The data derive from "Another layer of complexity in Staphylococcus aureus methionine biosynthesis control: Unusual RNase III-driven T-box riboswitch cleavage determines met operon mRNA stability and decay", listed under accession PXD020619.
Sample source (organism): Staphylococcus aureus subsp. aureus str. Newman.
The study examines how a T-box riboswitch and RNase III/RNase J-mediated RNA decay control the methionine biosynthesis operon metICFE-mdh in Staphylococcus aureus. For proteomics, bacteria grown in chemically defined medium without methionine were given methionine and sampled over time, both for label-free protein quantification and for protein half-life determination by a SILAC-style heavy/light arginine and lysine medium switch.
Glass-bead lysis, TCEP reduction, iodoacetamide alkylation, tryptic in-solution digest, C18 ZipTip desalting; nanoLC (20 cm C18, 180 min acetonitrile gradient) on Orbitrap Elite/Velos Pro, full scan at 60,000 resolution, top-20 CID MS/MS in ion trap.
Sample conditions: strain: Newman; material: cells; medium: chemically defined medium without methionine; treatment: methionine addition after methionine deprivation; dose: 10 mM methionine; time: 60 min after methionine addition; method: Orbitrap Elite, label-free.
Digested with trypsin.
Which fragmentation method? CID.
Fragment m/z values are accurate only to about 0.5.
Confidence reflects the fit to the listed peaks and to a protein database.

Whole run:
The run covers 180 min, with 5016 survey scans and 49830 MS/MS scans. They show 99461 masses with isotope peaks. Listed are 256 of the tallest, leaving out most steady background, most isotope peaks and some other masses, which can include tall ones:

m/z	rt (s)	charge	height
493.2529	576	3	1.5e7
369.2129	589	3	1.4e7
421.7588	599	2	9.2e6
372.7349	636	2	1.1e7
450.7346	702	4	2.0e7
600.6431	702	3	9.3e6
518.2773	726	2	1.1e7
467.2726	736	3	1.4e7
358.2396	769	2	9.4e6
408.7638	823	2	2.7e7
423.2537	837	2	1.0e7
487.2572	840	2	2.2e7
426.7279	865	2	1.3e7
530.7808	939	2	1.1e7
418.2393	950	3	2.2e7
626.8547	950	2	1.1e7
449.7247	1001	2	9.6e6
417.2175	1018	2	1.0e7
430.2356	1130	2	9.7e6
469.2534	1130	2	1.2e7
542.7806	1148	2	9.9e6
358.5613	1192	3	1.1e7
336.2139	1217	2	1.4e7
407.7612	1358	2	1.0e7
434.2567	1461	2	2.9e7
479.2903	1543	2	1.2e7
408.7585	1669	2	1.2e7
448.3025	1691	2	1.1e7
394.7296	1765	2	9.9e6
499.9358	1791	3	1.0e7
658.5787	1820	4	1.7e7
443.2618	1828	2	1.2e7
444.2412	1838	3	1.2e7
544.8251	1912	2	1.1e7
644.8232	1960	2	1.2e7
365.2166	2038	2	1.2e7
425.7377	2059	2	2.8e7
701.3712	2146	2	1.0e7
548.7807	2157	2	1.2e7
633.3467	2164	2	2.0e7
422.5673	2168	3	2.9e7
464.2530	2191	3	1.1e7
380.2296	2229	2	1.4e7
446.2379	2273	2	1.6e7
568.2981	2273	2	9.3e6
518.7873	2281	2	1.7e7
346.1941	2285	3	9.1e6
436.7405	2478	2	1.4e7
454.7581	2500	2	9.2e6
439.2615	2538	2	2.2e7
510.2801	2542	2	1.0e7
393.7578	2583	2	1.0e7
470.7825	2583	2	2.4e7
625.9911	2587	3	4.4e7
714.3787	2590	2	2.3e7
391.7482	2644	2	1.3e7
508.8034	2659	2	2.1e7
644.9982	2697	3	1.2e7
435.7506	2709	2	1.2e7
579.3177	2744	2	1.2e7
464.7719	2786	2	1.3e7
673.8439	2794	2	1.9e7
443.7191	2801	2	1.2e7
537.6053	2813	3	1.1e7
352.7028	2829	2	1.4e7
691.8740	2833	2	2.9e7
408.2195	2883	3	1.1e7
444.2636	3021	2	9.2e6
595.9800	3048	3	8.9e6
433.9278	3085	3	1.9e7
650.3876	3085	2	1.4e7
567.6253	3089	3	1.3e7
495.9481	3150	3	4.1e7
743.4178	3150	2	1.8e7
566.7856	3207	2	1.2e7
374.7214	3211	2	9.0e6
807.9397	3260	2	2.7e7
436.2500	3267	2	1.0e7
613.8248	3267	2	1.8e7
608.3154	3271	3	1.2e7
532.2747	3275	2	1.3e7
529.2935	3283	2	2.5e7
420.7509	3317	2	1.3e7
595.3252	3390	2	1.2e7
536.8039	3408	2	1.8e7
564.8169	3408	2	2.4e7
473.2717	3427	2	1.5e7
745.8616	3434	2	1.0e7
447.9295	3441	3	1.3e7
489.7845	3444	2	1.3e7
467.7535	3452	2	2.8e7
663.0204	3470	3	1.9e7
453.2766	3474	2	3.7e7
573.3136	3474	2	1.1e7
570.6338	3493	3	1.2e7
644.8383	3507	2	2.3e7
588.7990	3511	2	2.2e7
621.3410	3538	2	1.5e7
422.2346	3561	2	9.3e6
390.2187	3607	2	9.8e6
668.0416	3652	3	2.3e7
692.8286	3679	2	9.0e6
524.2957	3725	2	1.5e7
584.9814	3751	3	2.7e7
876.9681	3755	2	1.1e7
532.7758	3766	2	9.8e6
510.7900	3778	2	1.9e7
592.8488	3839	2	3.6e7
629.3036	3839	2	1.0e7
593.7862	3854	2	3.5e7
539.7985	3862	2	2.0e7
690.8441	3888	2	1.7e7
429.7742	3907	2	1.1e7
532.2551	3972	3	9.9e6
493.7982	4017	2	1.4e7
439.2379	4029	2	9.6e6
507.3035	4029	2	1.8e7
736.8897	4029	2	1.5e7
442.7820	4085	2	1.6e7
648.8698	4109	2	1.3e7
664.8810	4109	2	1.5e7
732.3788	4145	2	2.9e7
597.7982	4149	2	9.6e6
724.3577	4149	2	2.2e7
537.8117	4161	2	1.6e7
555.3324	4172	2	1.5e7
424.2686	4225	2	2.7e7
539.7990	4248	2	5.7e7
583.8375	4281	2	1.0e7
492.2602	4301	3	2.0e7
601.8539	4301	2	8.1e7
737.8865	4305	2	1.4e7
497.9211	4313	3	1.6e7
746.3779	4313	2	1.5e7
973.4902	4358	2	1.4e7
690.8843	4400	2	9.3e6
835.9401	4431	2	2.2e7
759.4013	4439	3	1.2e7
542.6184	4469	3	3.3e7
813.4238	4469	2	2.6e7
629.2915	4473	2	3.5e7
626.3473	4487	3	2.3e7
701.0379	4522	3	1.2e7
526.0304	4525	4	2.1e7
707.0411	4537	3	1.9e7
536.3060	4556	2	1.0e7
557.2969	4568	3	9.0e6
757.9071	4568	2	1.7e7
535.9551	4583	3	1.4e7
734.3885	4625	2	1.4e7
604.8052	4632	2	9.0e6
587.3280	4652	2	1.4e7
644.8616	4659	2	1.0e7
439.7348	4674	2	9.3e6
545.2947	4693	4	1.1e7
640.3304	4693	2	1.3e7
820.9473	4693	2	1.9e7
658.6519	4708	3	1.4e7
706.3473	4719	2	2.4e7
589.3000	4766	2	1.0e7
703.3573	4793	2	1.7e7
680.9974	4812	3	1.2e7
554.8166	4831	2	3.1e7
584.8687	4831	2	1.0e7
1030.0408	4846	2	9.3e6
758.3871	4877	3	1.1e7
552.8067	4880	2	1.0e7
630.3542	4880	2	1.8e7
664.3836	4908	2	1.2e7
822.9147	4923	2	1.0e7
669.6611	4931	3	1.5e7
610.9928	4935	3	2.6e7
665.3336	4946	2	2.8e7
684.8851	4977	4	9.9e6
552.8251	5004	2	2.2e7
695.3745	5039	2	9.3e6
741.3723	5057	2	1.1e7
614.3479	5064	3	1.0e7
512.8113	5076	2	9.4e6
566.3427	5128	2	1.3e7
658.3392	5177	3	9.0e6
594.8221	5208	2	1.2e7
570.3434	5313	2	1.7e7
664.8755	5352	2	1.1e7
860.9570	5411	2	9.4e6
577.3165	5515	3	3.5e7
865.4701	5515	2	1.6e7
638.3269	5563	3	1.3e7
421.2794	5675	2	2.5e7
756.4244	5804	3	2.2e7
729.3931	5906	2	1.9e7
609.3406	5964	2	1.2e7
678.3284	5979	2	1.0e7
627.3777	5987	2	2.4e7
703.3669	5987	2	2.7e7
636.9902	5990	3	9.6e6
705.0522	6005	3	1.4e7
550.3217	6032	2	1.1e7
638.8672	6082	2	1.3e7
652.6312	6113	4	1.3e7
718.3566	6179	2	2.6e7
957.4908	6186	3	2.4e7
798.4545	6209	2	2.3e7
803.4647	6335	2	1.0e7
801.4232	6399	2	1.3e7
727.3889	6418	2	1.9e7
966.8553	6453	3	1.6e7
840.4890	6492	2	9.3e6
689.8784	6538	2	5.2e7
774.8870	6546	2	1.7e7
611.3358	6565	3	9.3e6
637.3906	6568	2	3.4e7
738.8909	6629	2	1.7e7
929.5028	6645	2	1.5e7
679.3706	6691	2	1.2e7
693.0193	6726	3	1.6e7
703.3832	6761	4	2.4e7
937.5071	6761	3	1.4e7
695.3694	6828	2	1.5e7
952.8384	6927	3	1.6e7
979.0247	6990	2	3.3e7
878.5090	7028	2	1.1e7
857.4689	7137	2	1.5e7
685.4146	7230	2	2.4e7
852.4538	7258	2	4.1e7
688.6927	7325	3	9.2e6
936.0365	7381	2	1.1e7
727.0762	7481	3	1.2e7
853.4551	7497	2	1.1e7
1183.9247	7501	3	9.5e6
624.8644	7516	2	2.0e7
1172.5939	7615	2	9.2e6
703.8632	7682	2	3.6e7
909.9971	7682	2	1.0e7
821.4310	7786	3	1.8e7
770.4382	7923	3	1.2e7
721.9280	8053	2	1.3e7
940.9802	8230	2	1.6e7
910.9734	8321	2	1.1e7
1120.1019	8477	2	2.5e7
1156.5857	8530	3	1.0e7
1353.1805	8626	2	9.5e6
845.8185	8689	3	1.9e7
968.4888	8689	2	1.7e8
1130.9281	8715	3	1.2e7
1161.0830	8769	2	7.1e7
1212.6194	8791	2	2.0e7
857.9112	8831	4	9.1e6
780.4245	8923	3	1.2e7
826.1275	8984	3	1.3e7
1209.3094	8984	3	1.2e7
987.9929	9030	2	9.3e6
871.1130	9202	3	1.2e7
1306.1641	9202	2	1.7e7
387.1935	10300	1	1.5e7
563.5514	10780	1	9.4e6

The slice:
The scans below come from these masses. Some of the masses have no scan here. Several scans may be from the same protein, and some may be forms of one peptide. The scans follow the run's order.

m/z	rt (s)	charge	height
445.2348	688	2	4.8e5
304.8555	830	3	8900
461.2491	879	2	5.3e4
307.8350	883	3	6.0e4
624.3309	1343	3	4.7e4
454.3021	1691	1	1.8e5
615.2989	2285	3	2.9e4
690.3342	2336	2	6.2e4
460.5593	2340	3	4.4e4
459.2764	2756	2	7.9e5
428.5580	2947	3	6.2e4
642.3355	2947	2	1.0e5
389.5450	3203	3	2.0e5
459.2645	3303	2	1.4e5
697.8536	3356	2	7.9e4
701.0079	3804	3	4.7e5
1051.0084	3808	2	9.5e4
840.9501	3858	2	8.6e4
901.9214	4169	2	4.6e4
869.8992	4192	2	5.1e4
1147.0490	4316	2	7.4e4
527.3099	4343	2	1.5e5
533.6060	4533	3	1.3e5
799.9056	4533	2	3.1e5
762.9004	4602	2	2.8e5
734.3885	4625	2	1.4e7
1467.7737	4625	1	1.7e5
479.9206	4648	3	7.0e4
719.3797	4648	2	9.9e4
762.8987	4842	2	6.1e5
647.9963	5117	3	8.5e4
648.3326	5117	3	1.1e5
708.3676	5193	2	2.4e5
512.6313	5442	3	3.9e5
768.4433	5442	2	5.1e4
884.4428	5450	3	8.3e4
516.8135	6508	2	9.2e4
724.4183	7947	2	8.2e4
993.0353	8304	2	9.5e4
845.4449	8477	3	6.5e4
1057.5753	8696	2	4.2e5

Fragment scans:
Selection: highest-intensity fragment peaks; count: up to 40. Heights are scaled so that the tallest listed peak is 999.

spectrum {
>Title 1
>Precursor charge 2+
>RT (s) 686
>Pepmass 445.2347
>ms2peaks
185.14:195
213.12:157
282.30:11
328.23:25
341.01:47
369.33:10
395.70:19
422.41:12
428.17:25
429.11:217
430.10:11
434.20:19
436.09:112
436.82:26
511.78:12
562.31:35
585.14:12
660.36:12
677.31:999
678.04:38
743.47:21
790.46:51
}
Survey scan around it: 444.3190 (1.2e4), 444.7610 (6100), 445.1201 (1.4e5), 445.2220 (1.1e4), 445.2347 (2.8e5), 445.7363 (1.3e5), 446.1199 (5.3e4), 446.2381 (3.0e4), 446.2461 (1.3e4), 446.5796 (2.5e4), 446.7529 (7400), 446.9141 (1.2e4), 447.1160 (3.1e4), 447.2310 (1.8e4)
Top candidate: VIDQSAEK
Confidence: high
Could also be: n/a
From: Small ribosomal subunit protein uS10 (rpsJ, A6QJ93)
Ion assignments:
mz,ion
185.14,a2
213.12,b2
328.23,b3
436.09,precursor-H2O++
562.31,y5
677.31,y6
743.47,b7
790.46,y7

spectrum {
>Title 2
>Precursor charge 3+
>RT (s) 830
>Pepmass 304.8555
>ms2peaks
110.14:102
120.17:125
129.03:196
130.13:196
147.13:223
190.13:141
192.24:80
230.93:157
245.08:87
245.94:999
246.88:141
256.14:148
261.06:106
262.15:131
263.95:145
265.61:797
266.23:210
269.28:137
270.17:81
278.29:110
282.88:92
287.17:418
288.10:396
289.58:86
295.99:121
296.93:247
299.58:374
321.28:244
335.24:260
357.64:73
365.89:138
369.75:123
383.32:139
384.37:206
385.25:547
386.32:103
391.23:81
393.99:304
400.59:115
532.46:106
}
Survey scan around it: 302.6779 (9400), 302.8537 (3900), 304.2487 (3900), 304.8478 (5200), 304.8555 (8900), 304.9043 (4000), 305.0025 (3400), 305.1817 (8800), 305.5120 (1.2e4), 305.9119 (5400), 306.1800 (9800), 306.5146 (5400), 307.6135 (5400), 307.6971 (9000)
Top candidate: unassigned

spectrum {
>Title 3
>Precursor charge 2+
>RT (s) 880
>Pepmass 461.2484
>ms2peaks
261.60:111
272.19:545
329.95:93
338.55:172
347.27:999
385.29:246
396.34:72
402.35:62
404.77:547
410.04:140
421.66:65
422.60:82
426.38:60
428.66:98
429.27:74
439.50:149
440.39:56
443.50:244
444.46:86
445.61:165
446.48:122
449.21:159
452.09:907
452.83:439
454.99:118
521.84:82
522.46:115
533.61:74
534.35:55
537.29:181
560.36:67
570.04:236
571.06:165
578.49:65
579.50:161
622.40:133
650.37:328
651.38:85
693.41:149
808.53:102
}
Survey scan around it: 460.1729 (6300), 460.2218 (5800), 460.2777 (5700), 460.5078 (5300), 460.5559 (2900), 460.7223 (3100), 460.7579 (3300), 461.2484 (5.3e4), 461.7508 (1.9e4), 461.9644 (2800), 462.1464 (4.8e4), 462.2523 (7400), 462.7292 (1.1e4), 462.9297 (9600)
Top candidate: IDNGHIPR
Confidence: high
Could also be: n/a
From: 4-amino-4-deoxychorismate lyase (pabC, A0A0H3KBG6)
Ion assignments:
mz,ion
272.19,y2
347.27,y6++
385.29,y3
404.77,y7++
452.09,precursor-H2O++
522.46,y4
537.29,b5
579.50,y5
622.40,a6
650.37,b6
651.38,b6 isotope
693.41,y6
808.53,y7

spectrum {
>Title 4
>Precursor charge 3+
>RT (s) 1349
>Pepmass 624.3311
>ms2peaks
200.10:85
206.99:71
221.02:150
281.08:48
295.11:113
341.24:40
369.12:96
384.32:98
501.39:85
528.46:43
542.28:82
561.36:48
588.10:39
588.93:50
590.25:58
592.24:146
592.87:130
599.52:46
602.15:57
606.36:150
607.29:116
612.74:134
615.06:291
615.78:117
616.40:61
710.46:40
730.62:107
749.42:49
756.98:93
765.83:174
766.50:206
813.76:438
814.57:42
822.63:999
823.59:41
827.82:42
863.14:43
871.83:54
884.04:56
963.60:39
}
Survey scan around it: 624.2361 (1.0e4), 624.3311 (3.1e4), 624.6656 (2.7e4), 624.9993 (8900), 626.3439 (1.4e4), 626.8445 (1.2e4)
Top candidate: NIIAYREEN(+0.98)GAIKHNK
Confidence: fairly high
Could also be: n/a
From: S1 RNA binding domain protein (NWMN_1969, A0A0H3KHW5)
Ion assignments:
mz,ion
200.10,a2
295.11,y8+++
341.24,b3
384.32,y7++ or a4
710.46,y6
730.62,y12++
749.42,y7-H2O
756.98,y13-H2O++
765.83,y13++
813.76,y14-H2O++
822.63,y14++
863.14,b15++

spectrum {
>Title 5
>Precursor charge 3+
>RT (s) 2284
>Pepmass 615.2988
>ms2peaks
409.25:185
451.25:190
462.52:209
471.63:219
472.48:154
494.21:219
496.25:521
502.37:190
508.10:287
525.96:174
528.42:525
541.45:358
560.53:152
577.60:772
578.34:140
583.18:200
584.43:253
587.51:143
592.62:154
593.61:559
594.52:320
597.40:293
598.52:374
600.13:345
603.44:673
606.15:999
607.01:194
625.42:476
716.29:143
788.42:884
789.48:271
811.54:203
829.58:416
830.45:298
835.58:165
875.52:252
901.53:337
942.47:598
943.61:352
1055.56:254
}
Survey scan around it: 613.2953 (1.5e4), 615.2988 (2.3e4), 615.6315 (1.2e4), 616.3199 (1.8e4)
Top candidate: M(+15.99)HENSTLIIYESPHR selected as M+1
Confidence: fairly high
Could also be: MH(+15.99)ENSTLIIYESPHR selected as M+1 (very low)
Positional isomers that this scan does not fully resolve.
From: Ribosomal RNA small subunit methyltransferase I (rsmI, A0A0H3KB14)
Ion assignments, taking the likeliest candidate:
mz,ion
409.25,y3
451.25,y7++
496.25,y4
508.10,y8++
528.42,b9++
625.42,y5
716.29,b6
788.42,y6
789.48,y6 isotope
901.53,y7
942.47,b8
943.61,b8 isotope
1055.56,b9

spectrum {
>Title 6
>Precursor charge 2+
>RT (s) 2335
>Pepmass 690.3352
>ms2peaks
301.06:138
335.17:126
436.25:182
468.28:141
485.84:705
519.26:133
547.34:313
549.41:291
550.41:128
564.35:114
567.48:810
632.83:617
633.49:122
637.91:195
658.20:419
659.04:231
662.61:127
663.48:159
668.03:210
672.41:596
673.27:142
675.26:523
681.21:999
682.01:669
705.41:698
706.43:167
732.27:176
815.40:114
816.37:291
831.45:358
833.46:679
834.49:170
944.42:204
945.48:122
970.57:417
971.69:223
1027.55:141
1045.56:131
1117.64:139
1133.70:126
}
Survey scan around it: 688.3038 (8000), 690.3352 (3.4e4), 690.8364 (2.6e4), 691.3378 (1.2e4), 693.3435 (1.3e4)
Top candidate: DMYHQGVLTTSK
Confidence: high
Could also be: n/a
From: S1 RNA binding domain protein (NWMN_1969, A0A0H3KHW5)
Ion assignments:
mz,ion
335.17,y3
436.25,y4
485.84,y9++
519.26,a4
547.34,b4
549.41,y5
550.41,y5 isotope
567.48,y10++
632.83,y11++
658.20,b5-NH3
659.04,b5-NH3 isotope
675.26,b5
681.21,precursor-H2O++
705.41,y7
706.43,y7 isotope
732.27,b6
815.40,y8-H2O
816.37,y8-NH3
831.45,b7
833.46,y8
834.49,y8 isotope
944.42,b8
945.48,b8 isotope
970.57,y9
971.69,y9 isotope
1027.55,b9-H2O
1045.56,b9
1133.70,y10

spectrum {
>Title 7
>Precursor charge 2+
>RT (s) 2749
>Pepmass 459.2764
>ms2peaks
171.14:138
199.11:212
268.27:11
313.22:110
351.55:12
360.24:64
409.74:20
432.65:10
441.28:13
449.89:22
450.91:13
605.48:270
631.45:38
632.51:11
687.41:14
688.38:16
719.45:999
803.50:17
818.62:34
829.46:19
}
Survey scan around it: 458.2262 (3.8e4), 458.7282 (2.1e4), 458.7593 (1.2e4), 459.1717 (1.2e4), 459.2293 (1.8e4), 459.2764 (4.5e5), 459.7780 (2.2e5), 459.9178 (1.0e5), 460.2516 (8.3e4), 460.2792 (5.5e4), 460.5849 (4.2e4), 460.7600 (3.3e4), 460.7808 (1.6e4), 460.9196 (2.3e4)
Top candidate: VVNPTFIK
Confidence: medium
Could also be: n/a
From: 4-amino-4-deoxychorismate lyase (pabC, A0A0H3KBG6), if the peptide is right
Ion assignments:
mz,ion
171.14,a2
199.11,b2
313.22,b3
360.24,y6++
409.74,y7++
605.48,y5
719.45,y6
818.62,y7

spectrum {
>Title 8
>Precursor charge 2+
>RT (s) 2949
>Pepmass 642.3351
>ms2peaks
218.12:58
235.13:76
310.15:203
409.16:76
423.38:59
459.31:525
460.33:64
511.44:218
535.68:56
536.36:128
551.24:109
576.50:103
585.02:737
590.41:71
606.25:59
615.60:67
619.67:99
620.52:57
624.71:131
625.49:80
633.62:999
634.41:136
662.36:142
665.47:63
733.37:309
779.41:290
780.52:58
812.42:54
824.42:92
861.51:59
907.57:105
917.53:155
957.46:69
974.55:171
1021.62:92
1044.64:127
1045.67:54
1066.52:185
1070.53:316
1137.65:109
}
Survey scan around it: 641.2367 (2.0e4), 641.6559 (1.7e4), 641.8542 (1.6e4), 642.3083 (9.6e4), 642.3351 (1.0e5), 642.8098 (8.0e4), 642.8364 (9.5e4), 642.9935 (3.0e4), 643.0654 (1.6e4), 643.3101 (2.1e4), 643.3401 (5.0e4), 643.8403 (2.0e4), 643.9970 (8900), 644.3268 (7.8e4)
Top candidate: DFNKNELIYK
Confidence: high
Could also be: n/a
From: 4-amino-4-deoxychorismate lyase (pabC, A0A0H3KBG6)
Ion assignments:
mz,ion
235.13,a2
310.15,y2
423.38,y3
511.44,y8++
536.36,y4
585.02,y9++
633.62,precursor-H2O++
665.47,y5
779.41,y6
780.52,y6 isotope
861.51,b7
907.57,y7
957.46,b8-NH3
974.55,b8
1021.62,y8
1137.65,b9

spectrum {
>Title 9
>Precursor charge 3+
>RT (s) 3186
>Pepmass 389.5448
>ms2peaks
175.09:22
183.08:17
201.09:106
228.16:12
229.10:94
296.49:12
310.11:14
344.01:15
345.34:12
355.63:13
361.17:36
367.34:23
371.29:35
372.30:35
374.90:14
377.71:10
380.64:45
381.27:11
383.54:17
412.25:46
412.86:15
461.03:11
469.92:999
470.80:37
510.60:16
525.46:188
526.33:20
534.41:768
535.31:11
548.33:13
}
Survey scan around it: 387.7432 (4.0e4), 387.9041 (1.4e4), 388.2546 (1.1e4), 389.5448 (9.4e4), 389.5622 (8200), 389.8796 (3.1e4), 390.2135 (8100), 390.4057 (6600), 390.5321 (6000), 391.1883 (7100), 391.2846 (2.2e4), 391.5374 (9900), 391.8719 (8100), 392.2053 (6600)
Top candidate: VEDLYRPFK
Confidence: high
Could also be: n/a
From: S1 RNA binding domain protein (NWMN_1969, A0A0H3KHW5)
Ion assignments:
mz,ion
201.09,a2
229.10,b2 or b4++
412.25,y6++
469.92,y7++
525.46,y8-H2O++
534.41,y8++

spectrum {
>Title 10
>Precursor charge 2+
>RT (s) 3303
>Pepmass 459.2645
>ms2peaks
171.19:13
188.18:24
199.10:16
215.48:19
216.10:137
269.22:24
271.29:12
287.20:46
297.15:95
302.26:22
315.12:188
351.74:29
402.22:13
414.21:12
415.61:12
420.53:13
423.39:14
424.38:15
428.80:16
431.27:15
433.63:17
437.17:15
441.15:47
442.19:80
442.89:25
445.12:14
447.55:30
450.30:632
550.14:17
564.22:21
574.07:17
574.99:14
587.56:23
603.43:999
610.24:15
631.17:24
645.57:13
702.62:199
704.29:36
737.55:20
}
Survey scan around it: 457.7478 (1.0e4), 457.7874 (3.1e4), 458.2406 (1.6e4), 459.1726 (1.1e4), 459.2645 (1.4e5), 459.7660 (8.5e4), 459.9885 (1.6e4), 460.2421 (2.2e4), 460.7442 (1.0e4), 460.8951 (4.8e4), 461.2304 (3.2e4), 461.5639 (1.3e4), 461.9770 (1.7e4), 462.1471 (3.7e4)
Top candidate: NTVPFIAR
Confidence: low
Could also be: n/a
From: S1 RNA binding domain protein (NWMN_1969, A0A0H3KHW5), if the peptide is right
Ion assignments:
mz,ion
188.18,a2
216.10,b2
287.20,a3
297.15,b3-H2O
302.26,y5++
315.12,b3
351.74,y6++
450.30,precursor-H2O++
603.43,y5
702.62,y6

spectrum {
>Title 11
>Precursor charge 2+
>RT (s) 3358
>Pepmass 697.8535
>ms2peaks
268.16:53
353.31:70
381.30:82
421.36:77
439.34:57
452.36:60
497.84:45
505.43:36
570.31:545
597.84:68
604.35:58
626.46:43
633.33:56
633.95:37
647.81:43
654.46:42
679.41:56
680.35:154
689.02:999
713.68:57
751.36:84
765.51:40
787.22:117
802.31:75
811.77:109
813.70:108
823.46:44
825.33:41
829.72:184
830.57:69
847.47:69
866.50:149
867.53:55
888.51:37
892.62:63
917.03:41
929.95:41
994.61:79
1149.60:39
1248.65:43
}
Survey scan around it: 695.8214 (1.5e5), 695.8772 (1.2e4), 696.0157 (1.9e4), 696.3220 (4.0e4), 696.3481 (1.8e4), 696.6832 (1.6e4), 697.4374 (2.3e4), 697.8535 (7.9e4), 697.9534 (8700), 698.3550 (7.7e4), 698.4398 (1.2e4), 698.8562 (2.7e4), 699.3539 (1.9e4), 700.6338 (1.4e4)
Top candidate: EAAEKDFVQMVK
Confidence: high
Could also be: n/a
From: S1 RNA binding domain protein (NWMN_1969, A0A0H3KHW5)
Ion assignments:
mz,ion
497.84,y8++
505.43,y4
597.84,y10++
604.35,y5
626.46,b6-H2O
633.33,y11++
689.02,precursor-H2O++
751.36,y6
866.50,y7
867.53,y7 isotope
994.61,y8
1149.60,b10

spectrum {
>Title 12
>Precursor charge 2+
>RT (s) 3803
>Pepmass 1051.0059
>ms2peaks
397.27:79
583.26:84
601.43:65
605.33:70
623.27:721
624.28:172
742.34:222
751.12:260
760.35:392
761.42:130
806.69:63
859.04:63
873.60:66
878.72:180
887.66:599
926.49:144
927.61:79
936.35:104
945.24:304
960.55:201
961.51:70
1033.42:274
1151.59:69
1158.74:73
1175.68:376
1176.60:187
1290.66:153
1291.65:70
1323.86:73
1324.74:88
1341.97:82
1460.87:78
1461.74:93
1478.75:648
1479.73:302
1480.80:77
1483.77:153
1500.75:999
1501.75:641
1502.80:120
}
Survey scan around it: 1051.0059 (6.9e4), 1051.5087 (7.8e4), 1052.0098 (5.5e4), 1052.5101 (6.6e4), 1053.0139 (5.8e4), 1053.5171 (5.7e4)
Top candidate: IVDGSEPLDNTSIHPESYK
Confidence: high
Could also be: n/a
From: S1 RNA binding domain protein (NWMN_1969, A0A0H3KHW5)
Ion assignments:
mz,ion
397.27,y3
583.26,b6-H2O
601.43,b6
605.33,y5-H2O
623.27,y5
624.28,y5 isotope
742.34,y6-H2O
751.12,y13++
760.35,y6
761.42,y6 isotope
859.04,y15++
873.60,y7
878.72,y16-H2O++
887.66,y16++
926.49,b9
927.61,b9 isotope
945.24,y17++
960.55,y8
961.51,y8 isotope
1175.68,y10
1176.60,y10 isotope
1290.66,y11
1291.65,y11 isotope
1323.86,b13-H2O
1324.74,b13-NH3
1460.87,b14-H2O
1461.74,b14-NH3
1478.75,b14
1479.73,b14 isotope
1483.77,y13-NH3
1500.75,y13
1501.75,y13 isotope

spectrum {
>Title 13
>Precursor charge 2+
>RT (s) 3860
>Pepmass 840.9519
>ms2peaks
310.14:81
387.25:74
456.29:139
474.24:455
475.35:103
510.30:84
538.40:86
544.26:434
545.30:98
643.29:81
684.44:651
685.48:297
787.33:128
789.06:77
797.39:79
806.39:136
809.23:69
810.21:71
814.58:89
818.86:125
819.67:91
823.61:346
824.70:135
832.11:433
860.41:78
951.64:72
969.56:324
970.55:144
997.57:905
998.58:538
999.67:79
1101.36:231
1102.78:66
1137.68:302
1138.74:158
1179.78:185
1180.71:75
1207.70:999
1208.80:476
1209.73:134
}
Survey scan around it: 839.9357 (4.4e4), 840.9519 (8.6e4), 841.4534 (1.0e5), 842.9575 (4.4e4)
Top candidate: (+57.02)-RSGADVSGPIPLPTEK
Confidence: very low
Could also be: n/a
From: Small ribosomal subunit protein uS10 (rpsJ, A6QJ93), if the peptide is right
Ion assignments:
mz,ion
456.29,y4-H2O
474.24,y4
475.35,y4 isotope
544.26,b5
545.30,b5 isotope
643.29,b6
684.44,y6
685.48,y6 isotope
787.33,b8
797.39,y7
832.11,precursor-H2O++
951.64,y9
997.57,b10
998.58,b10 isotope
1137.68,y11
1138.74,y11 isotope
1207.70,b12
1208.80,b12 isotope

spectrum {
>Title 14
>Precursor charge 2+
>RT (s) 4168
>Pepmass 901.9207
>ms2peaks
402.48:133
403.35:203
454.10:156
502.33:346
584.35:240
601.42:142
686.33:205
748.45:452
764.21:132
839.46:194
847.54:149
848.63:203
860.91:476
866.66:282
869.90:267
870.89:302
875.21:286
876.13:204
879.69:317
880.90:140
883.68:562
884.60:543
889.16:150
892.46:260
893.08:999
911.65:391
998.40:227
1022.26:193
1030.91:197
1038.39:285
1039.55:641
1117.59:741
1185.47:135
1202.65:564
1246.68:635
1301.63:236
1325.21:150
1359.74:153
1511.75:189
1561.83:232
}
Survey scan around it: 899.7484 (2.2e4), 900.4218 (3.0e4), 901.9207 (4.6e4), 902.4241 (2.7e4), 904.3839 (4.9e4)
Top candidate: QIDDEYQYM(+15.99)VNLQK
Confidence: high
Could also be: n/a
From: S1 RNA binding domain protein (NWMN_1969, A0A0H3KHW5)
Ion assignments:
mz,ion
502.33,y4
584.35,b5-NH3
601.42,y5 or b5
748.45,y6
892.46,b7
893.08,precursor-H2O++
911.65,y7
1038.39,b8-NH3
1039.55,y8
1185.47,b9-NH3
1202.65,y9
1301.63,b10
1511.75,b12-NH3
1561.83,y12

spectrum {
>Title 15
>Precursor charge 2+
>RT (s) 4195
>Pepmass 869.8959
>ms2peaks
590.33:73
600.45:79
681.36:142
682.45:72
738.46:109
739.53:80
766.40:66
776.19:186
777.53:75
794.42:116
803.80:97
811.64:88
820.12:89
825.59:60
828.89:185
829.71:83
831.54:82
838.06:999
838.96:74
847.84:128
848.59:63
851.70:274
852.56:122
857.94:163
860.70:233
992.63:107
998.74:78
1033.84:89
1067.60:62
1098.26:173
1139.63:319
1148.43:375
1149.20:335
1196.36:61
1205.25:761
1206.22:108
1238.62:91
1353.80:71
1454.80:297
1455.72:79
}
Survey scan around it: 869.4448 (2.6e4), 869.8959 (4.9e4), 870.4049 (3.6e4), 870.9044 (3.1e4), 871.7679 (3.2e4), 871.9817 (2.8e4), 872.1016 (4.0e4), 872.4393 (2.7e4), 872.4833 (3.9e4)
Top candidate: HM(+15.99)TDVFETTASELGGK
Confidence: fairly high
Could also be: n/a
From: Peptidase M20/M25/M40 family protein (NWMN_1418, A0A0H3K8A2)
Ion assignments:
mz,ion
590.33,y6
600.45,b5
992.63,y10
1139.63,y11
1238.62,y12
1353.80,y13
1454.80,y14
1455.72,y14 isotope

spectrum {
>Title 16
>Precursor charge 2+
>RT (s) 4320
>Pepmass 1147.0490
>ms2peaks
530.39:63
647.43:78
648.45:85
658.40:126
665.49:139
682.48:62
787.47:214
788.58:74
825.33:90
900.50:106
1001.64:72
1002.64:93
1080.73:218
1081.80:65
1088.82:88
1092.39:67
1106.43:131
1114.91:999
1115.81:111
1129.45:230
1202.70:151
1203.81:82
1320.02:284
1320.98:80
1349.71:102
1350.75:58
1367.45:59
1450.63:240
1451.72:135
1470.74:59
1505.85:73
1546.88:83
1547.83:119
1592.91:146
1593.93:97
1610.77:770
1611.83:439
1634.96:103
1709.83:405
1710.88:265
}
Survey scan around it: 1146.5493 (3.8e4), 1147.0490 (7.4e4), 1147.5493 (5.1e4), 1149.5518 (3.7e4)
Top candidate: LGANNLVC(+57.02)TM(+15.99)NSTIEEGEVPK selected as M+1
Confidence: high
Could also be: n/a
From: Peptidase M20/M25/M40 family protein (NWMN_1418, A0A0H3K8A2)
Ion assignments:
mz,ion
658.40,y6
665.49,b7-NH3
682.48,b7
787.47,y7
788.58,y7 isotope
825.33,b8-NH3
900.50,y8
1001.64,y9
1202.70,y11
1203.81,y11 isotope
1349.71,y12
1350.75,y12 isotope
1450.63,y13
1451.72,y13 isotope
1505.85,b14
1610.77,y14
1611.83,y14 isotope
1634.96,b15
1709.83,y15
1710.88,y15 isotope

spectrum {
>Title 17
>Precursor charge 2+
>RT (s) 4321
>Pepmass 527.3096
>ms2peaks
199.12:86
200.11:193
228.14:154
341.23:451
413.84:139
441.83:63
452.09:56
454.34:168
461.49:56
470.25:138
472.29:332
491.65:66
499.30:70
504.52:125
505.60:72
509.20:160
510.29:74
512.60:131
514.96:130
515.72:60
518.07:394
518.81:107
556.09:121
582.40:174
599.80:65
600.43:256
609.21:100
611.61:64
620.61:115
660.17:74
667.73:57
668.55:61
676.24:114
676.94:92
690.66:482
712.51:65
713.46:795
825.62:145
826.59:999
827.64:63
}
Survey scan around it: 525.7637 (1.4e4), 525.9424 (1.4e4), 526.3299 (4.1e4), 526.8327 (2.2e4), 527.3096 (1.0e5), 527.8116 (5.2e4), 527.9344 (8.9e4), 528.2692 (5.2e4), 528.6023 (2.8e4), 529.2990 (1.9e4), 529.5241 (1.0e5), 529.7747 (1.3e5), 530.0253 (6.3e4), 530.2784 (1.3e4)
Top candidate: NLLLQPPMK
Confidence: high
Could also be: n/a
From: S1 RNA binding domain protein (NWMN_1969, A0A0H3KHW5)
Ion assignments:
mz,ion
200.11,a2
228.14,b2
341.23,b3
413.84,y7++
454.34,b4
470.25,y8++
472.29,y4
518.07,precursor-H2O++
582.40,b5
600.43,y5
713.46,y6
826.59,y7
827.64,y7 isotope

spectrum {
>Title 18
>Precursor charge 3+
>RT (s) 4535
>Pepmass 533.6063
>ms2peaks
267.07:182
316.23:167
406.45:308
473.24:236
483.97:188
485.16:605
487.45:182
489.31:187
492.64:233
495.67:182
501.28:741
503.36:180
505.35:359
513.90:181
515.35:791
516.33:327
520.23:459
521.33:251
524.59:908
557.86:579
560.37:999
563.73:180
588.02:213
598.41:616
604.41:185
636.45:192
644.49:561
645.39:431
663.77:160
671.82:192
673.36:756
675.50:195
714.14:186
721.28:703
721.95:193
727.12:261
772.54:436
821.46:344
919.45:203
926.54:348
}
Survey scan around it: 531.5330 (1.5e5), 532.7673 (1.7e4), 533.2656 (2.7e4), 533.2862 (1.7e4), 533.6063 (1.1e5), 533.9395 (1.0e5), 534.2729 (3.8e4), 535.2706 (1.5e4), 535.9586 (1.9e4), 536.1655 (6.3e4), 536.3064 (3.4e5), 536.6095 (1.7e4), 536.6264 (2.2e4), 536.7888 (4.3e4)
Top candidate: GAQDIIAEQISDNPK
Confidence: fairly high
Could also be: n/a
From: S1 RNA binding domain protein (NWMN_1969, A0A0H3KHW5)
Ion assignments:
mz,ion
473.24,y4
485.16,b5
501.28,y9++
520.23,b10++
557.86,y10++
560.37,y5
563.73,b11++
598.41,b6
671.82,y12++
673.36,y6
727.12,b14++ or y13-H2O++
926.54,b9

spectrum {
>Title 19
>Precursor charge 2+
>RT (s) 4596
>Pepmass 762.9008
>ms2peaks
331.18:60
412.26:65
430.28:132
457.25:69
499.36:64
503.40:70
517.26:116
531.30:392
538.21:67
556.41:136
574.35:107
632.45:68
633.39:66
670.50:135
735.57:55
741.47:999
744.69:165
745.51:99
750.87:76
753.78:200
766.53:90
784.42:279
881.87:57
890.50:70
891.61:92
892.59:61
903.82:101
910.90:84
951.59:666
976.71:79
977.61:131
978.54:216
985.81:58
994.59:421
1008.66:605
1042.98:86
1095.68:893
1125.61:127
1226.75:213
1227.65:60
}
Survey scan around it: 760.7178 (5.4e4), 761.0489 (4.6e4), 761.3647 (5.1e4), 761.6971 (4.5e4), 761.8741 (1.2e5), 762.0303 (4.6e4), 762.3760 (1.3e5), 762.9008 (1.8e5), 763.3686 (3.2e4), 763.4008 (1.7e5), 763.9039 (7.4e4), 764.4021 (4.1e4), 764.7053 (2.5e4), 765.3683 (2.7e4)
Top candidate: SGADVSGPIPLPTE(+57.02)K
Confidence: low
Could also be: SGADVSGPIPLPTEK(+57.02) (very low)
Positional isomers that this scan does not fully resolve.
From: Small ribosomal subunit protein uS10 (rpsJ, A6QJ93), if the peptide is right
Ion assignments, taking the likeliest candidate:
mz,ion
331.18,b4
412.26,b5-H2O
430.28,b5
499.36,b6-H2O
517.26,b6
531.30,y4
556.41,b7-H2O
574.35,b7
741.47,y6
753.78,precursor-H2O++
766.53,b9-H2O
784.42,b9
951.59,y8
976.71,b11-H2O
994.59,b11
1008.66,y9
1095.68,y10

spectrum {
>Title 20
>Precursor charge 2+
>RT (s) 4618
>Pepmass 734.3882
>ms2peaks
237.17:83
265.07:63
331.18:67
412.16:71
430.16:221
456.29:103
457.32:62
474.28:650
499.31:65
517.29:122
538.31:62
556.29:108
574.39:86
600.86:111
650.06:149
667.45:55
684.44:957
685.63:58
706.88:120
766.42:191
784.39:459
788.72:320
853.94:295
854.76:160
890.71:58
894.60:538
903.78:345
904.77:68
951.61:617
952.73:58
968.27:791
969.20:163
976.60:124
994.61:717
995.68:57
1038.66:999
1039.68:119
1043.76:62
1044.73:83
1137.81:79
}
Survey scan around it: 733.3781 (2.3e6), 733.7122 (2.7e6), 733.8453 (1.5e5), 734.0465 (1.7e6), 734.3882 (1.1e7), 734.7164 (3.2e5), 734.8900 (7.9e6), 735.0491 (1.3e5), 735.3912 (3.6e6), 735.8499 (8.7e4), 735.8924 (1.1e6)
Top candidate: SGADVSGPIPLPTEK
Confidence: fairly high
Could also be: n/a
From: Small ribosomal subunit protein uS10 (rpsJ, A6QJ93)
Ion assignments:
mz,ion
331.18,b4
412.16,b5-H2O
430.16,b5
456.29,y4-H2O
474.28,y4
499.31,b6-H2O
517.29,b6
556.29,b7-H2O
574.39,b7
667.45,y6-NH3
684.44,y6
685.63,y6 isotope
766.42,b9-H2O
784.39,b9
894.60,y8
951.61,y9
952.73,y9 isotope
976.60,b11-H2O
994.61,b11
995.68,b11 isotope
1038.66,y10
1039.68,y10 isotope
1137.81,y11

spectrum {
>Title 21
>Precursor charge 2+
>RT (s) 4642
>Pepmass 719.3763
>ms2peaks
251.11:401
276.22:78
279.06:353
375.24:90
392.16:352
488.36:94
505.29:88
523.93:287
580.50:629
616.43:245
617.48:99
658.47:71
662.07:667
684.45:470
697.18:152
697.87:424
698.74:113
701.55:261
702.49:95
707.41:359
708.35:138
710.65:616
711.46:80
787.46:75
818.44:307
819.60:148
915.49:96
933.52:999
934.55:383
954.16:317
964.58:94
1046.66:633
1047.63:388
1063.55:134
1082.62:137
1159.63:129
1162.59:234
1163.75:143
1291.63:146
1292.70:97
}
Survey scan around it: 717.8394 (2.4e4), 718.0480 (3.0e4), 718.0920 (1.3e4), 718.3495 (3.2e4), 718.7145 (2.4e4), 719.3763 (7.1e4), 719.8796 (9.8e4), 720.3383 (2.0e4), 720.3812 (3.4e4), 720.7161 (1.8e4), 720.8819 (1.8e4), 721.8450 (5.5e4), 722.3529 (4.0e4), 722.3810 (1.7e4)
Top candidate: DYLIDSDKLVEK
Confidence: high
Could also be: n/a
From: 4-amino-4-deoxychorismate lyase (pabC, A0A0H3KBG6)
Ion assignments:
mz,ion
251.11,a2
276.22,y2
279.06,b2
375.24,y3
392.16,b3
488.36,y4
505.29,b4
523.93,y9++
580.50,y10++
616.43,y5
617.48,y5 isotope
662.07,y11++
707.41,b6
708.35,b6 isotope
710.65,precursor-H2O++
818.44,y7
819.60,y7 isotope
915.49,y8-H2O
933.52,y8
934.55,y8 isotope
1046.66,y9
1047.63,y9 isotope
1063.55,b9
1159.63,y10
1162.59,b10
1163.75,b10 isotope
1291.63,b11
1292.70,b11 isotope

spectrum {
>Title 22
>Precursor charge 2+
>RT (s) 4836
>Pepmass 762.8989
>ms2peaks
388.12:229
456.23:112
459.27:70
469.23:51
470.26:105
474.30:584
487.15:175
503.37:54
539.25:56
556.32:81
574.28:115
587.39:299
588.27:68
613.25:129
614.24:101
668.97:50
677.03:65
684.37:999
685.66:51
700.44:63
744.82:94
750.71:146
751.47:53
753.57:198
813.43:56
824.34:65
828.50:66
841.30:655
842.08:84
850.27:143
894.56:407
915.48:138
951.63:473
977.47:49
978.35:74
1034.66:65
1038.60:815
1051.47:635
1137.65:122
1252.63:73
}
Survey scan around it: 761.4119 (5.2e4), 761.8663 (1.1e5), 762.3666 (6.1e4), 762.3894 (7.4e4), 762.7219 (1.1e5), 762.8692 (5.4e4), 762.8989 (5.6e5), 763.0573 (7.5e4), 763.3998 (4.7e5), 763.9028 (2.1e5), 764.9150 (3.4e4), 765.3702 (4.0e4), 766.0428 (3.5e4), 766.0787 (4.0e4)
Against scan 20, the neutral mass is about 57.02 Da heavier. Recurring here: scan 20's y4, y6, y8, y9, y10 and y11. Moved by the same mass: that scan's b4 to 388.12, b5 to 487.15, b6 to 574.28, b9 to 841.30, b11 to 1051.47.
Top candidate: (+57.02)-SGADVSGPIPLPTEK
Confidence: medium
Could also be: n/a
From: Small ribosomal subunit protein uS10 (rpsJ, A6QJ93), if the peptide is right
Ion assignments:
mz,ion
388.12,b4
456.23,y4-H2O
459.27,a5
469.23,b5-H2O
474.30,y4
487.15,b5
556.32,b6-H2O
574.28,b6
587.39,y5
588.27,y5 isotope
613.25,b7-H2O
684.37,y6
813.43,a9
824.34,b9-NH3
841.30,b9
894.56,y8
951.63,y9
1038.60,y10
1051.47,b11
1137.65,y11
1252.63,y12

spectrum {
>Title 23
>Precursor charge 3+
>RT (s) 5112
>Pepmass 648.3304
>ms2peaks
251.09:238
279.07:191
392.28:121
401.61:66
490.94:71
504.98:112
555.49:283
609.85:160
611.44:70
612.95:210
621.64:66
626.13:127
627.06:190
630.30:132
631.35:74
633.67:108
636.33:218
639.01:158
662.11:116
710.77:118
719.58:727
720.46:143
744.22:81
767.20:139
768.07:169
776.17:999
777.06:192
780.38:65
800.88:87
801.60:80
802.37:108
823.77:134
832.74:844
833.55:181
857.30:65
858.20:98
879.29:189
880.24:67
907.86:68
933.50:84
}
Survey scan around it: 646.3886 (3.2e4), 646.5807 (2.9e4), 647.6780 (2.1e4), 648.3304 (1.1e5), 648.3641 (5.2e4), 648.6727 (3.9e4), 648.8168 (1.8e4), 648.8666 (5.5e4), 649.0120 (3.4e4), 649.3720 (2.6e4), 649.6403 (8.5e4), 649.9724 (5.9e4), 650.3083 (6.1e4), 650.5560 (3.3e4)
Top candidate: DYLIDSDKLVEKDFNK selected as M+1
Confidence: high
Could also be: n/a
From: 4-amino-4-deoxychorismate lyase (pabC, A0A0H3KBG6)
Ion assignments:
mz,ion
251.09,a2
279.07,b2
392.28,b3
555.49,y14+++ or b14-H2O+++
662.11,y11++
719.58,y12++
768.07,b13++
776.17,y13++
780.38,y6
832.74,y14++
879.29,y7
880.24,y7 isotope

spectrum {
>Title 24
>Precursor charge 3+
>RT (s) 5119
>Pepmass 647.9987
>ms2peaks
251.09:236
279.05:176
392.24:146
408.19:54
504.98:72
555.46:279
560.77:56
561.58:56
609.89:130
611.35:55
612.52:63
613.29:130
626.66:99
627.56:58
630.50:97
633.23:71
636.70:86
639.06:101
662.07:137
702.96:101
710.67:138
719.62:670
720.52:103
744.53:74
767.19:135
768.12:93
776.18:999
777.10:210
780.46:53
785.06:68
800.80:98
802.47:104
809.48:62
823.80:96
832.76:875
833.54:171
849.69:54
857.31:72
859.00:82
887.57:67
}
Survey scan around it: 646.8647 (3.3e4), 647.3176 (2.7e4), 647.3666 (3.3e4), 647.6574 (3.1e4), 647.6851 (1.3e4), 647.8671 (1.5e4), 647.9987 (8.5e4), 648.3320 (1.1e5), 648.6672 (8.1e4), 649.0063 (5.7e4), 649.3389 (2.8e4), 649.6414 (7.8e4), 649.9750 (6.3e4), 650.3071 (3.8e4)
Compared with scan 21, this peptide measures about 504.24 Da heavier. The peaks in common include that scan's b2 and b3. Moved by the same mass, divided by the ion's charge: scan 21's y2 to 780.46 (y6 here), y9++ to 776.18 (y13++ here), y10++ to 832.76 (y14++ here).
Top candidate: DYLIDSDKLVEKDFNK
Confidence: high
Could also be: n/a
From: 4-amino-4-deoxychorismate lyase (pabC, A0A0H3KBG6)
Ion assignments:
mz,ion
251.09,a2
279.05,b2
392.24,b3
408.19,y3
555.46,y14+++ or b14-H2O+++
560.77,y9++
633.23,y5-H2O
662.07,y11++
710.67,b12++ or y12-H2O++
719.62,y12++
776.18,y13++
780.46,y6
832.76,y14++

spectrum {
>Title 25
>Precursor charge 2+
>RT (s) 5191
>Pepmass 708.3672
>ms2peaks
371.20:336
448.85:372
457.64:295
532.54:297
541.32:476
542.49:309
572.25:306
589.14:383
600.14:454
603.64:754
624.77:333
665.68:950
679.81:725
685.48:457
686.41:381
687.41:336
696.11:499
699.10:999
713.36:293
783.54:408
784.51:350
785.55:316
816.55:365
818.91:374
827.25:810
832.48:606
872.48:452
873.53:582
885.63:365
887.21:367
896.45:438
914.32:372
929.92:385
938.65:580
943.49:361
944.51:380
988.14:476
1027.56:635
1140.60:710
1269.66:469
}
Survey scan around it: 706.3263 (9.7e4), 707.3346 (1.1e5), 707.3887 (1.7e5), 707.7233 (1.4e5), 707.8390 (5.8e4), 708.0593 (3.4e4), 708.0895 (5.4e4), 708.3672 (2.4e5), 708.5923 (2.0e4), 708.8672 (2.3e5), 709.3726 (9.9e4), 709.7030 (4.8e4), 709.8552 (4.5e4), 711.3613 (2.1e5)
Top candidate: M(+15.99)D(-18.01)NQLINSIIEK
Confidence: fairly high
Could also be: n/a
From: S1 RNA binding domain protein (NWMN_1969, A0A0H3KHW5)
Ion assignments:
mz,ion
589.14,y5
600.14,b5
699.10,precursor-H2O++
713.36,b6
816.55,y7
827.25,b7
914.32,b8
1027.56,b9
1140.60,b10
1269.66,b11

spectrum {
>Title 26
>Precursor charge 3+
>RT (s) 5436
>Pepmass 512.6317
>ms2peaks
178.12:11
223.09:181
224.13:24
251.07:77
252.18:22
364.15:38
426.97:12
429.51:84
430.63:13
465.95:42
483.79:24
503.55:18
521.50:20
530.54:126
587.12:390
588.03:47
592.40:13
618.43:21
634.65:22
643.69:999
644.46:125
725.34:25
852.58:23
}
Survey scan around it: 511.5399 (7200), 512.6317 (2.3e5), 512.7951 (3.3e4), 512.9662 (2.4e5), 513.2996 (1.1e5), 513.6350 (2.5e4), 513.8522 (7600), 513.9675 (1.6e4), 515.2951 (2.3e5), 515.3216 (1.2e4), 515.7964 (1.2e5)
Top candidate: SYILEAIKDSLKR
Confidence: high
Could also be: n/a
From: S1 RNA binding domain protein (NWMN_1969, A0A0H3KHW5)
Ion assignments:
mz,ion
223.09,a2
251.07,b2
364.15,b3
429.51,y11+++
465.95,y8++
483.79,y12+++
521.50,y9-H2O++
530.54,y9++
587.12,y10++
618.43,y5
634.65,y11-H2O++
643.69,y11++
725.34,y12++

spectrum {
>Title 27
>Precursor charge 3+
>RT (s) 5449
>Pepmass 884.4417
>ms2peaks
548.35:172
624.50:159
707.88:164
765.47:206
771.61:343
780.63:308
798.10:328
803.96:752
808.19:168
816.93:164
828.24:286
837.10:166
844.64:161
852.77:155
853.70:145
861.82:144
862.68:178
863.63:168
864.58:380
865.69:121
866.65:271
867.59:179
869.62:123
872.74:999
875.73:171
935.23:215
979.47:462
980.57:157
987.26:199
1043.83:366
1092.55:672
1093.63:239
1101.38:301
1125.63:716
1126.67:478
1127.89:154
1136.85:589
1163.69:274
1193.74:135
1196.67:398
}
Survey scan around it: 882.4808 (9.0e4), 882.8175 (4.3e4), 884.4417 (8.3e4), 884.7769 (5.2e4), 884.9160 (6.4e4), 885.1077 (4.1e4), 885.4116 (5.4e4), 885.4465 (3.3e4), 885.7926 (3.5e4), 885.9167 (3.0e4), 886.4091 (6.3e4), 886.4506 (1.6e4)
Top candidate: EIHADLTEKAENHAIDVFSENLR
Confidence: high
Could also be: n/a
From: S1 RNA binding domain protein (NWMN_1969, A0A0H3KHW5)
Ion assignments:
mz,ion
548.35,b5-H2O
707.88,y12++ or b19+++
765.47,y6
771.61,b14-H2O++
780.63,b14++ or b7
803.96,y21+++
808.19,y14++
837.10,b15++
864.58,y7
865.69,y7 isotope
935.23,b17-H2O++
979.47,y8
980.57,y8 isotope
987.26,y17++
1043.83,y18++
1092.55,y9
1093.63,y9 isotope
1101.38,y19++
1125.63,b20++
1136.85,y20++
1163.69,y10

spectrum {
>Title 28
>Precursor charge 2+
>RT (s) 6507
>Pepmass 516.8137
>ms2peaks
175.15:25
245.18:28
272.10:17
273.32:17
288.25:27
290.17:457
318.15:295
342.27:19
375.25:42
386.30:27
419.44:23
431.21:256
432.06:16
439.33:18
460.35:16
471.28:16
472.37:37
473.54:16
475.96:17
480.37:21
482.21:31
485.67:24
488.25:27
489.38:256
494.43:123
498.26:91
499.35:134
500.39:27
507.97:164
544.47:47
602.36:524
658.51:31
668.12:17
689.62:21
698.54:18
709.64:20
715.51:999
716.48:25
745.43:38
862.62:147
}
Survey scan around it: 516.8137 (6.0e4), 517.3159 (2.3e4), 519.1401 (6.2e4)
Top candidate: (+57.02)-LFLINSLR
Confidence: very low
Could also be: (+57.02)-IFLINSLR (very low)
I/L variants: identical fragment masses.
From: 4-amino-4-deoxychorismate lyase (pabC, A0A0H3KBG6), if the peptide is right
Ion assignments, taking the likeliest candidate:
mz,ion
175.15,y1
245.18,y4++
288.25,y2
290.17,a2
318.15,b2
375.25,y3
431.21,b3
432.06,b3 isotope
472.37,y4-NH3
473.54,y4-NH3 isotope
489.38,y4
507.97,precursor-H2O++
544.47,b4
602.36,y5
658.51,b5
715.51,y6
716.48,y6 isotope
745.43,b6
862.62,y7

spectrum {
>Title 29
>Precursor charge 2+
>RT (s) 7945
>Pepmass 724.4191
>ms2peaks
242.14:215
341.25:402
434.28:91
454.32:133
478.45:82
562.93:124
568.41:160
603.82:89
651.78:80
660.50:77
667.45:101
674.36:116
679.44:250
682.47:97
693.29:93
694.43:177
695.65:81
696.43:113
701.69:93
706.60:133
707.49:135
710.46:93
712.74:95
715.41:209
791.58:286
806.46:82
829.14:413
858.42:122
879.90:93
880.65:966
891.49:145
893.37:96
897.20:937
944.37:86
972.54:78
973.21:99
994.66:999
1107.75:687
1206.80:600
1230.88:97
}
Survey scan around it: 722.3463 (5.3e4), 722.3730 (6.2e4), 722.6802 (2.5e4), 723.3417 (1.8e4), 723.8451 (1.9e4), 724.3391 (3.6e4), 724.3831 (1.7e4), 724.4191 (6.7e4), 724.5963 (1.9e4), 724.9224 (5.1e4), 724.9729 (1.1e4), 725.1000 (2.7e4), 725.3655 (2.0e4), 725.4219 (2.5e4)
Top candidate: (+57.02)-LAVINPFGTFIAK
Confidence: low
Could also be: n/a
From: S1 RNA binding domain protein (NWMN_1969, A0A0H3KHW5), if the peptide is right
Ion assignments:
mz,ion
242.14,b2
341.25,b3
454.32,b4
478.45,y4
568.41,b5
715.41,precursor-H2O++
880.65,y8
994.66,y9
1107.75,y10
1206.80,y11
1230.88,b11

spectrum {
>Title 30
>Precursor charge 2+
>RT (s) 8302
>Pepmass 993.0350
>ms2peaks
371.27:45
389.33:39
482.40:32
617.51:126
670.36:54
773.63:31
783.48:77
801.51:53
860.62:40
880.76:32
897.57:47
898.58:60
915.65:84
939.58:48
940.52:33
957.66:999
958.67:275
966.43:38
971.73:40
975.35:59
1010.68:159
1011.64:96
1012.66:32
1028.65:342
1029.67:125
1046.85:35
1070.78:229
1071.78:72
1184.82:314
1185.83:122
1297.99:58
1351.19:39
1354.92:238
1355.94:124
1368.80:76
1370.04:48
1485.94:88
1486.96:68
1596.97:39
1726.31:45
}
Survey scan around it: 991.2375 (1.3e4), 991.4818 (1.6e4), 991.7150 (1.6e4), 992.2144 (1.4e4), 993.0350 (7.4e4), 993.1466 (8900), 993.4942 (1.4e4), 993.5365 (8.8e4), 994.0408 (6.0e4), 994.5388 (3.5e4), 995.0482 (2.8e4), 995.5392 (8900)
Top candidate: TVDALMGLNLPSGVDIEIK
Confidence: high
Could also be: n/a
From: Small ribosomal subunit protein uS10 (rpsJ, A6QJ93)
Ion assignments:
mz,ion
371.27,y3-H2O
389.33,y3
482.40,b5-H2O
617.51,y5
670.36,b7-H2O
773.63,y7
783.48,b8-H2O
801.51,b8
860.62,y8
897.57,b9-H2O
898.58,b9-NH3
915.65,b9
939.58,y9-H2O
940.52,y9-H2O isotope
957.66,y9
958.67,y9 isotope
1010.68,b10-H2O
1028.65,b10
1029.67,b10 isotope
1070.78,y10
1071.78,y10 isotope
1184.82,y11
1185.83,y11 isotope
1297.99,y12
1354.92,y13
1355.94,y13 isotope
1368.80,b14
1485.94,y14
1486.96,y14 isotope
1596.97,b16

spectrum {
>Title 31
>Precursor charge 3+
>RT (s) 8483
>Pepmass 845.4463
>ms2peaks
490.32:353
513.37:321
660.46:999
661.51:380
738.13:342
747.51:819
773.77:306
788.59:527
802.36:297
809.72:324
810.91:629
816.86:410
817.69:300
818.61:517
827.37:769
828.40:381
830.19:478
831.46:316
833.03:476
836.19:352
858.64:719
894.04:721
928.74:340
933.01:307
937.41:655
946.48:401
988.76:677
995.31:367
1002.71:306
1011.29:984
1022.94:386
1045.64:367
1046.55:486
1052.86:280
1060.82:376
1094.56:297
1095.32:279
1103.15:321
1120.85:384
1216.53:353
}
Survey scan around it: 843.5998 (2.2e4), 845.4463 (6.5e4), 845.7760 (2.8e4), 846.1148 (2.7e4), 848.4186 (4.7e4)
Top candidate: not identified

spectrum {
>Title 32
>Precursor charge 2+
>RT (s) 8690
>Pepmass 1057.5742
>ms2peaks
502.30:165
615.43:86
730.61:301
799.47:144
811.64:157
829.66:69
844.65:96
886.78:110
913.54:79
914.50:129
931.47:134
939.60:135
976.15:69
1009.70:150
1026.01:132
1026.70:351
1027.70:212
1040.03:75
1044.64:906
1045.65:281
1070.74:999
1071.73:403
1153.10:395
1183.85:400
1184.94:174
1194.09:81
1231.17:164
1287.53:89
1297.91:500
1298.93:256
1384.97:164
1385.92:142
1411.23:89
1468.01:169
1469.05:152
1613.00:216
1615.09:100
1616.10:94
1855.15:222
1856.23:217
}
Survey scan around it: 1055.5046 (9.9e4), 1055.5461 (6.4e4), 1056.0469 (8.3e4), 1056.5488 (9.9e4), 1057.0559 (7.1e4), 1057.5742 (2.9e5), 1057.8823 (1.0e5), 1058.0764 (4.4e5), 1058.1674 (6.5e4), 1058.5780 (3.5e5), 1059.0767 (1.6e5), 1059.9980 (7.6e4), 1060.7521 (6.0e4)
Top candidate: TVDALM(+15.99)GLNLPSGVDIEIKL
Confidence: high
Could also be: n/a
From: Small ribosomal subunit protein uS10 (rpsJ, A6QJ93)
Ion assignments:
mz,ion
502.30,y4
615.43,y5
730.61,y6
799.47,b8-H2O
811.64,y7-H2O
829.66,y7
886.78,y8
913.54,b9-H2O
914.50,b9-NH3
931.47,b9
1026.70,b10-H2O
1044.64,b10
1045.65,b10 isotope
1070.74,y10
1071.73,y10 isotope
1183.85,y11
1184.94,y11 isotope
1297.91,y12
1298.93,y12 isotope
1384.97,b14
1385.92,b14 isotope
1468.01,y14
1469.05,y14 isotope
1613.00,b16
1615.09,y15
1616.10,y15 isotope
1855.15,b18
1856.23,b18 isotope

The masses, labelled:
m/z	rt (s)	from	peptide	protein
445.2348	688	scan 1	VIDQSAEK	rpsJ
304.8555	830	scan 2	no label	-
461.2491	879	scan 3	IDNGHIPR	pabC
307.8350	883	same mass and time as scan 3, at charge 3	IDNGHIPR	pabC
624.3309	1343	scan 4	NIIAYREEN(+0.98)GAIKHNK	S1 RNA binding domain protein (A0A0H3KHW5)
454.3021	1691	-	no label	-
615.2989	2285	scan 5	M(+15.99)HENSTLIIYESPHR selected as M+1 (site uncertain)	rsmI
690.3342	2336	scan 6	DMYHQGVLTTSK	S1 RNA binding domain protein (A0A0H3KHW5)
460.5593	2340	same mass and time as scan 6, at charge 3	DMYHQGVLTTSK	S1 RNA binding domain protein (A0A0H3KHW5)
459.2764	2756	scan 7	VVNPTFIK (uncertain)	pabC, if the peptide is right
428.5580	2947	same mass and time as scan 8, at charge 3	DFNKNELIYK	pabC
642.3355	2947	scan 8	DFNKNELIYK	pabC
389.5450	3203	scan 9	VEDLYRPFK	S1 RNA binding domain protein (A0A0H3KHW5)
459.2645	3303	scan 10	NTVPFIAR (uncertain)	S1 RNA binding domain protein (A0A0H3KHW5), if the peptide is right
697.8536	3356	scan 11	EAAEKDFVQMVK	S1 RNA binding domain protein (A0A0H3KHW5)
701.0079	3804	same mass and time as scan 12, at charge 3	IVDGSEPLDNTSIHPESYK	S1 RNA binding domain protein (A0A0H3KHW5)
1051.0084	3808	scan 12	IVDGSEPLDNTSIHPESYK	S1 RNA binding domain protein (A0A0H3KHW5)
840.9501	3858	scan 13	(+57.02)-RSGADVSGPIPLPTEK (only a guess)	rpsJ, if the peptide is right
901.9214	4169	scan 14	QIDDEYQYM(+15.99)VNLQK	S1 RNA binding domain protein (A0A0H3KHW5)
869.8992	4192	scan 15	HM(+15.99)TDVFETTASELGGK	Peptidase M20/M25/M40 family protein (A0A0H3K8A2)
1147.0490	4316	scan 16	LGANNLVC(+57.02)TM(+15.99)NSTIEEGEVPK selected as M+1	Peptidase M20/M25/M40 family protein (A0A0H3K8A2)
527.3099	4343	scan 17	NLLLQPPMK	S1 RNA binding domain protein (A0A0H3KHW5)
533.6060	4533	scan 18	GAQDIIAEQISDNPK	S1 RNA binding domain protein (A0A0H3KHW5)
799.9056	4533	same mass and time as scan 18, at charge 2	GAQDIIAEQISDNPK	S1 RNA binding domain protein (A0A0H3KHW5)
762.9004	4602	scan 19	SGADVSGPIPLPTE(+57.02)K (uncertain)	rpsJ, if the peptide is right
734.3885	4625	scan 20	SGADVSGPIPLPTEK	rpsJ
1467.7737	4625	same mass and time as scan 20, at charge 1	SGADVSGPIPLPTEK	rpsJ
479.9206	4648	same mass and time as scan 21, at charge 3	DYLIDSDKLVEK	pabC
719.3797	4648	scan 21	DYLIDSDKLVEK	pabC
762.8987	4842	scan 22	(+57.02)-SGADVSGPIPLPTEK (uncertain)	rpsJ, if the peptide is right
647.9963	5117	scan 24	DYLIDSDKLVEKDFNK	pabC
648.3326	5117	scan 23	DYLIDSDKLVEKDFNK selected as M+1	pabC
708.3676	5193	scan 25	M(+15.99)D(-18.01)NQLINSIIEK	S1 RNA binding domain protein (A0A0H3KHW5)
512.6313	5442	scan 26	SYILEAIKDSLKR	S1 RNA binding domain protein (A0A0H3KHW5)
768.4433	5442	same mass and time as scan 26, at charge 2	SYILEAIKDSLKR	S1 RNA binding domain protein (A0A0H3KHW5)
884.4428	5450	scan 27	EIHADLTEKAENHAIDVFSENLR	S1 RNA binding domain protein (A0A0H3KHW5)
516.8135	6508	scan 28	(+57.02)-LFLINSLR (only a guess)	pabC, if the peptide is right
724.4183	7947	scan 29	(+57.02)-LAVINPFGTFIAK (uncertain)	S1 RNA binding domain protein (A0A0H3KHW5), if the peptide is right
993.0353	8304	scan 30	TVDALMGLNLPSGVDIEIK	rpsJ
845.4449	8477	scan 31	no label	-
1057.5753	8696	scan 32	TVDALM(+15.99)GLNLPSGVDIEIKL	rpsJ

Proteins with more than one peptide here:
- Scans 1, 20, 30 and 32: 4 peptides of Small ribosomal subunit protein uS10 (rpsJ, A6QJ93). These scans cover residues 17-24, 32-46 and 83-102 of its 102 residues. Scans 13, 19 and 22 may belong here too.
- Scans 3, 8, 21, 23 and 24: 4 peptides of 4-amino-4-deoxychorismate lyase (pabC, A0A0H3KBG6). These scans cover residues 9-16 and 157-178 of its 202 residues. Scans 7 and 28 may belong here too.
- Scans 4, 6, 9, 11, 12, 14, 17, 18, 25, 26 and 27: 11 peptides of S1 RNA binding domain protein (NWMN_1969, A0A0H3KHW5). These scans cover residues 1-12, 54-67, 99-107, 159-173, 181-192, 261-273, 282-313, 355-366, 508-523 and 545-563 of its 716 residues. Scans 10 and 29 may belong here too.
- Scans 15 and 16: 2 peptides of Peptidase M20/M25/M40 family protein (NWMN_1418, A0A0H3K8A2). These scans cover residues 53-73 and 265-280 of its 377 residues.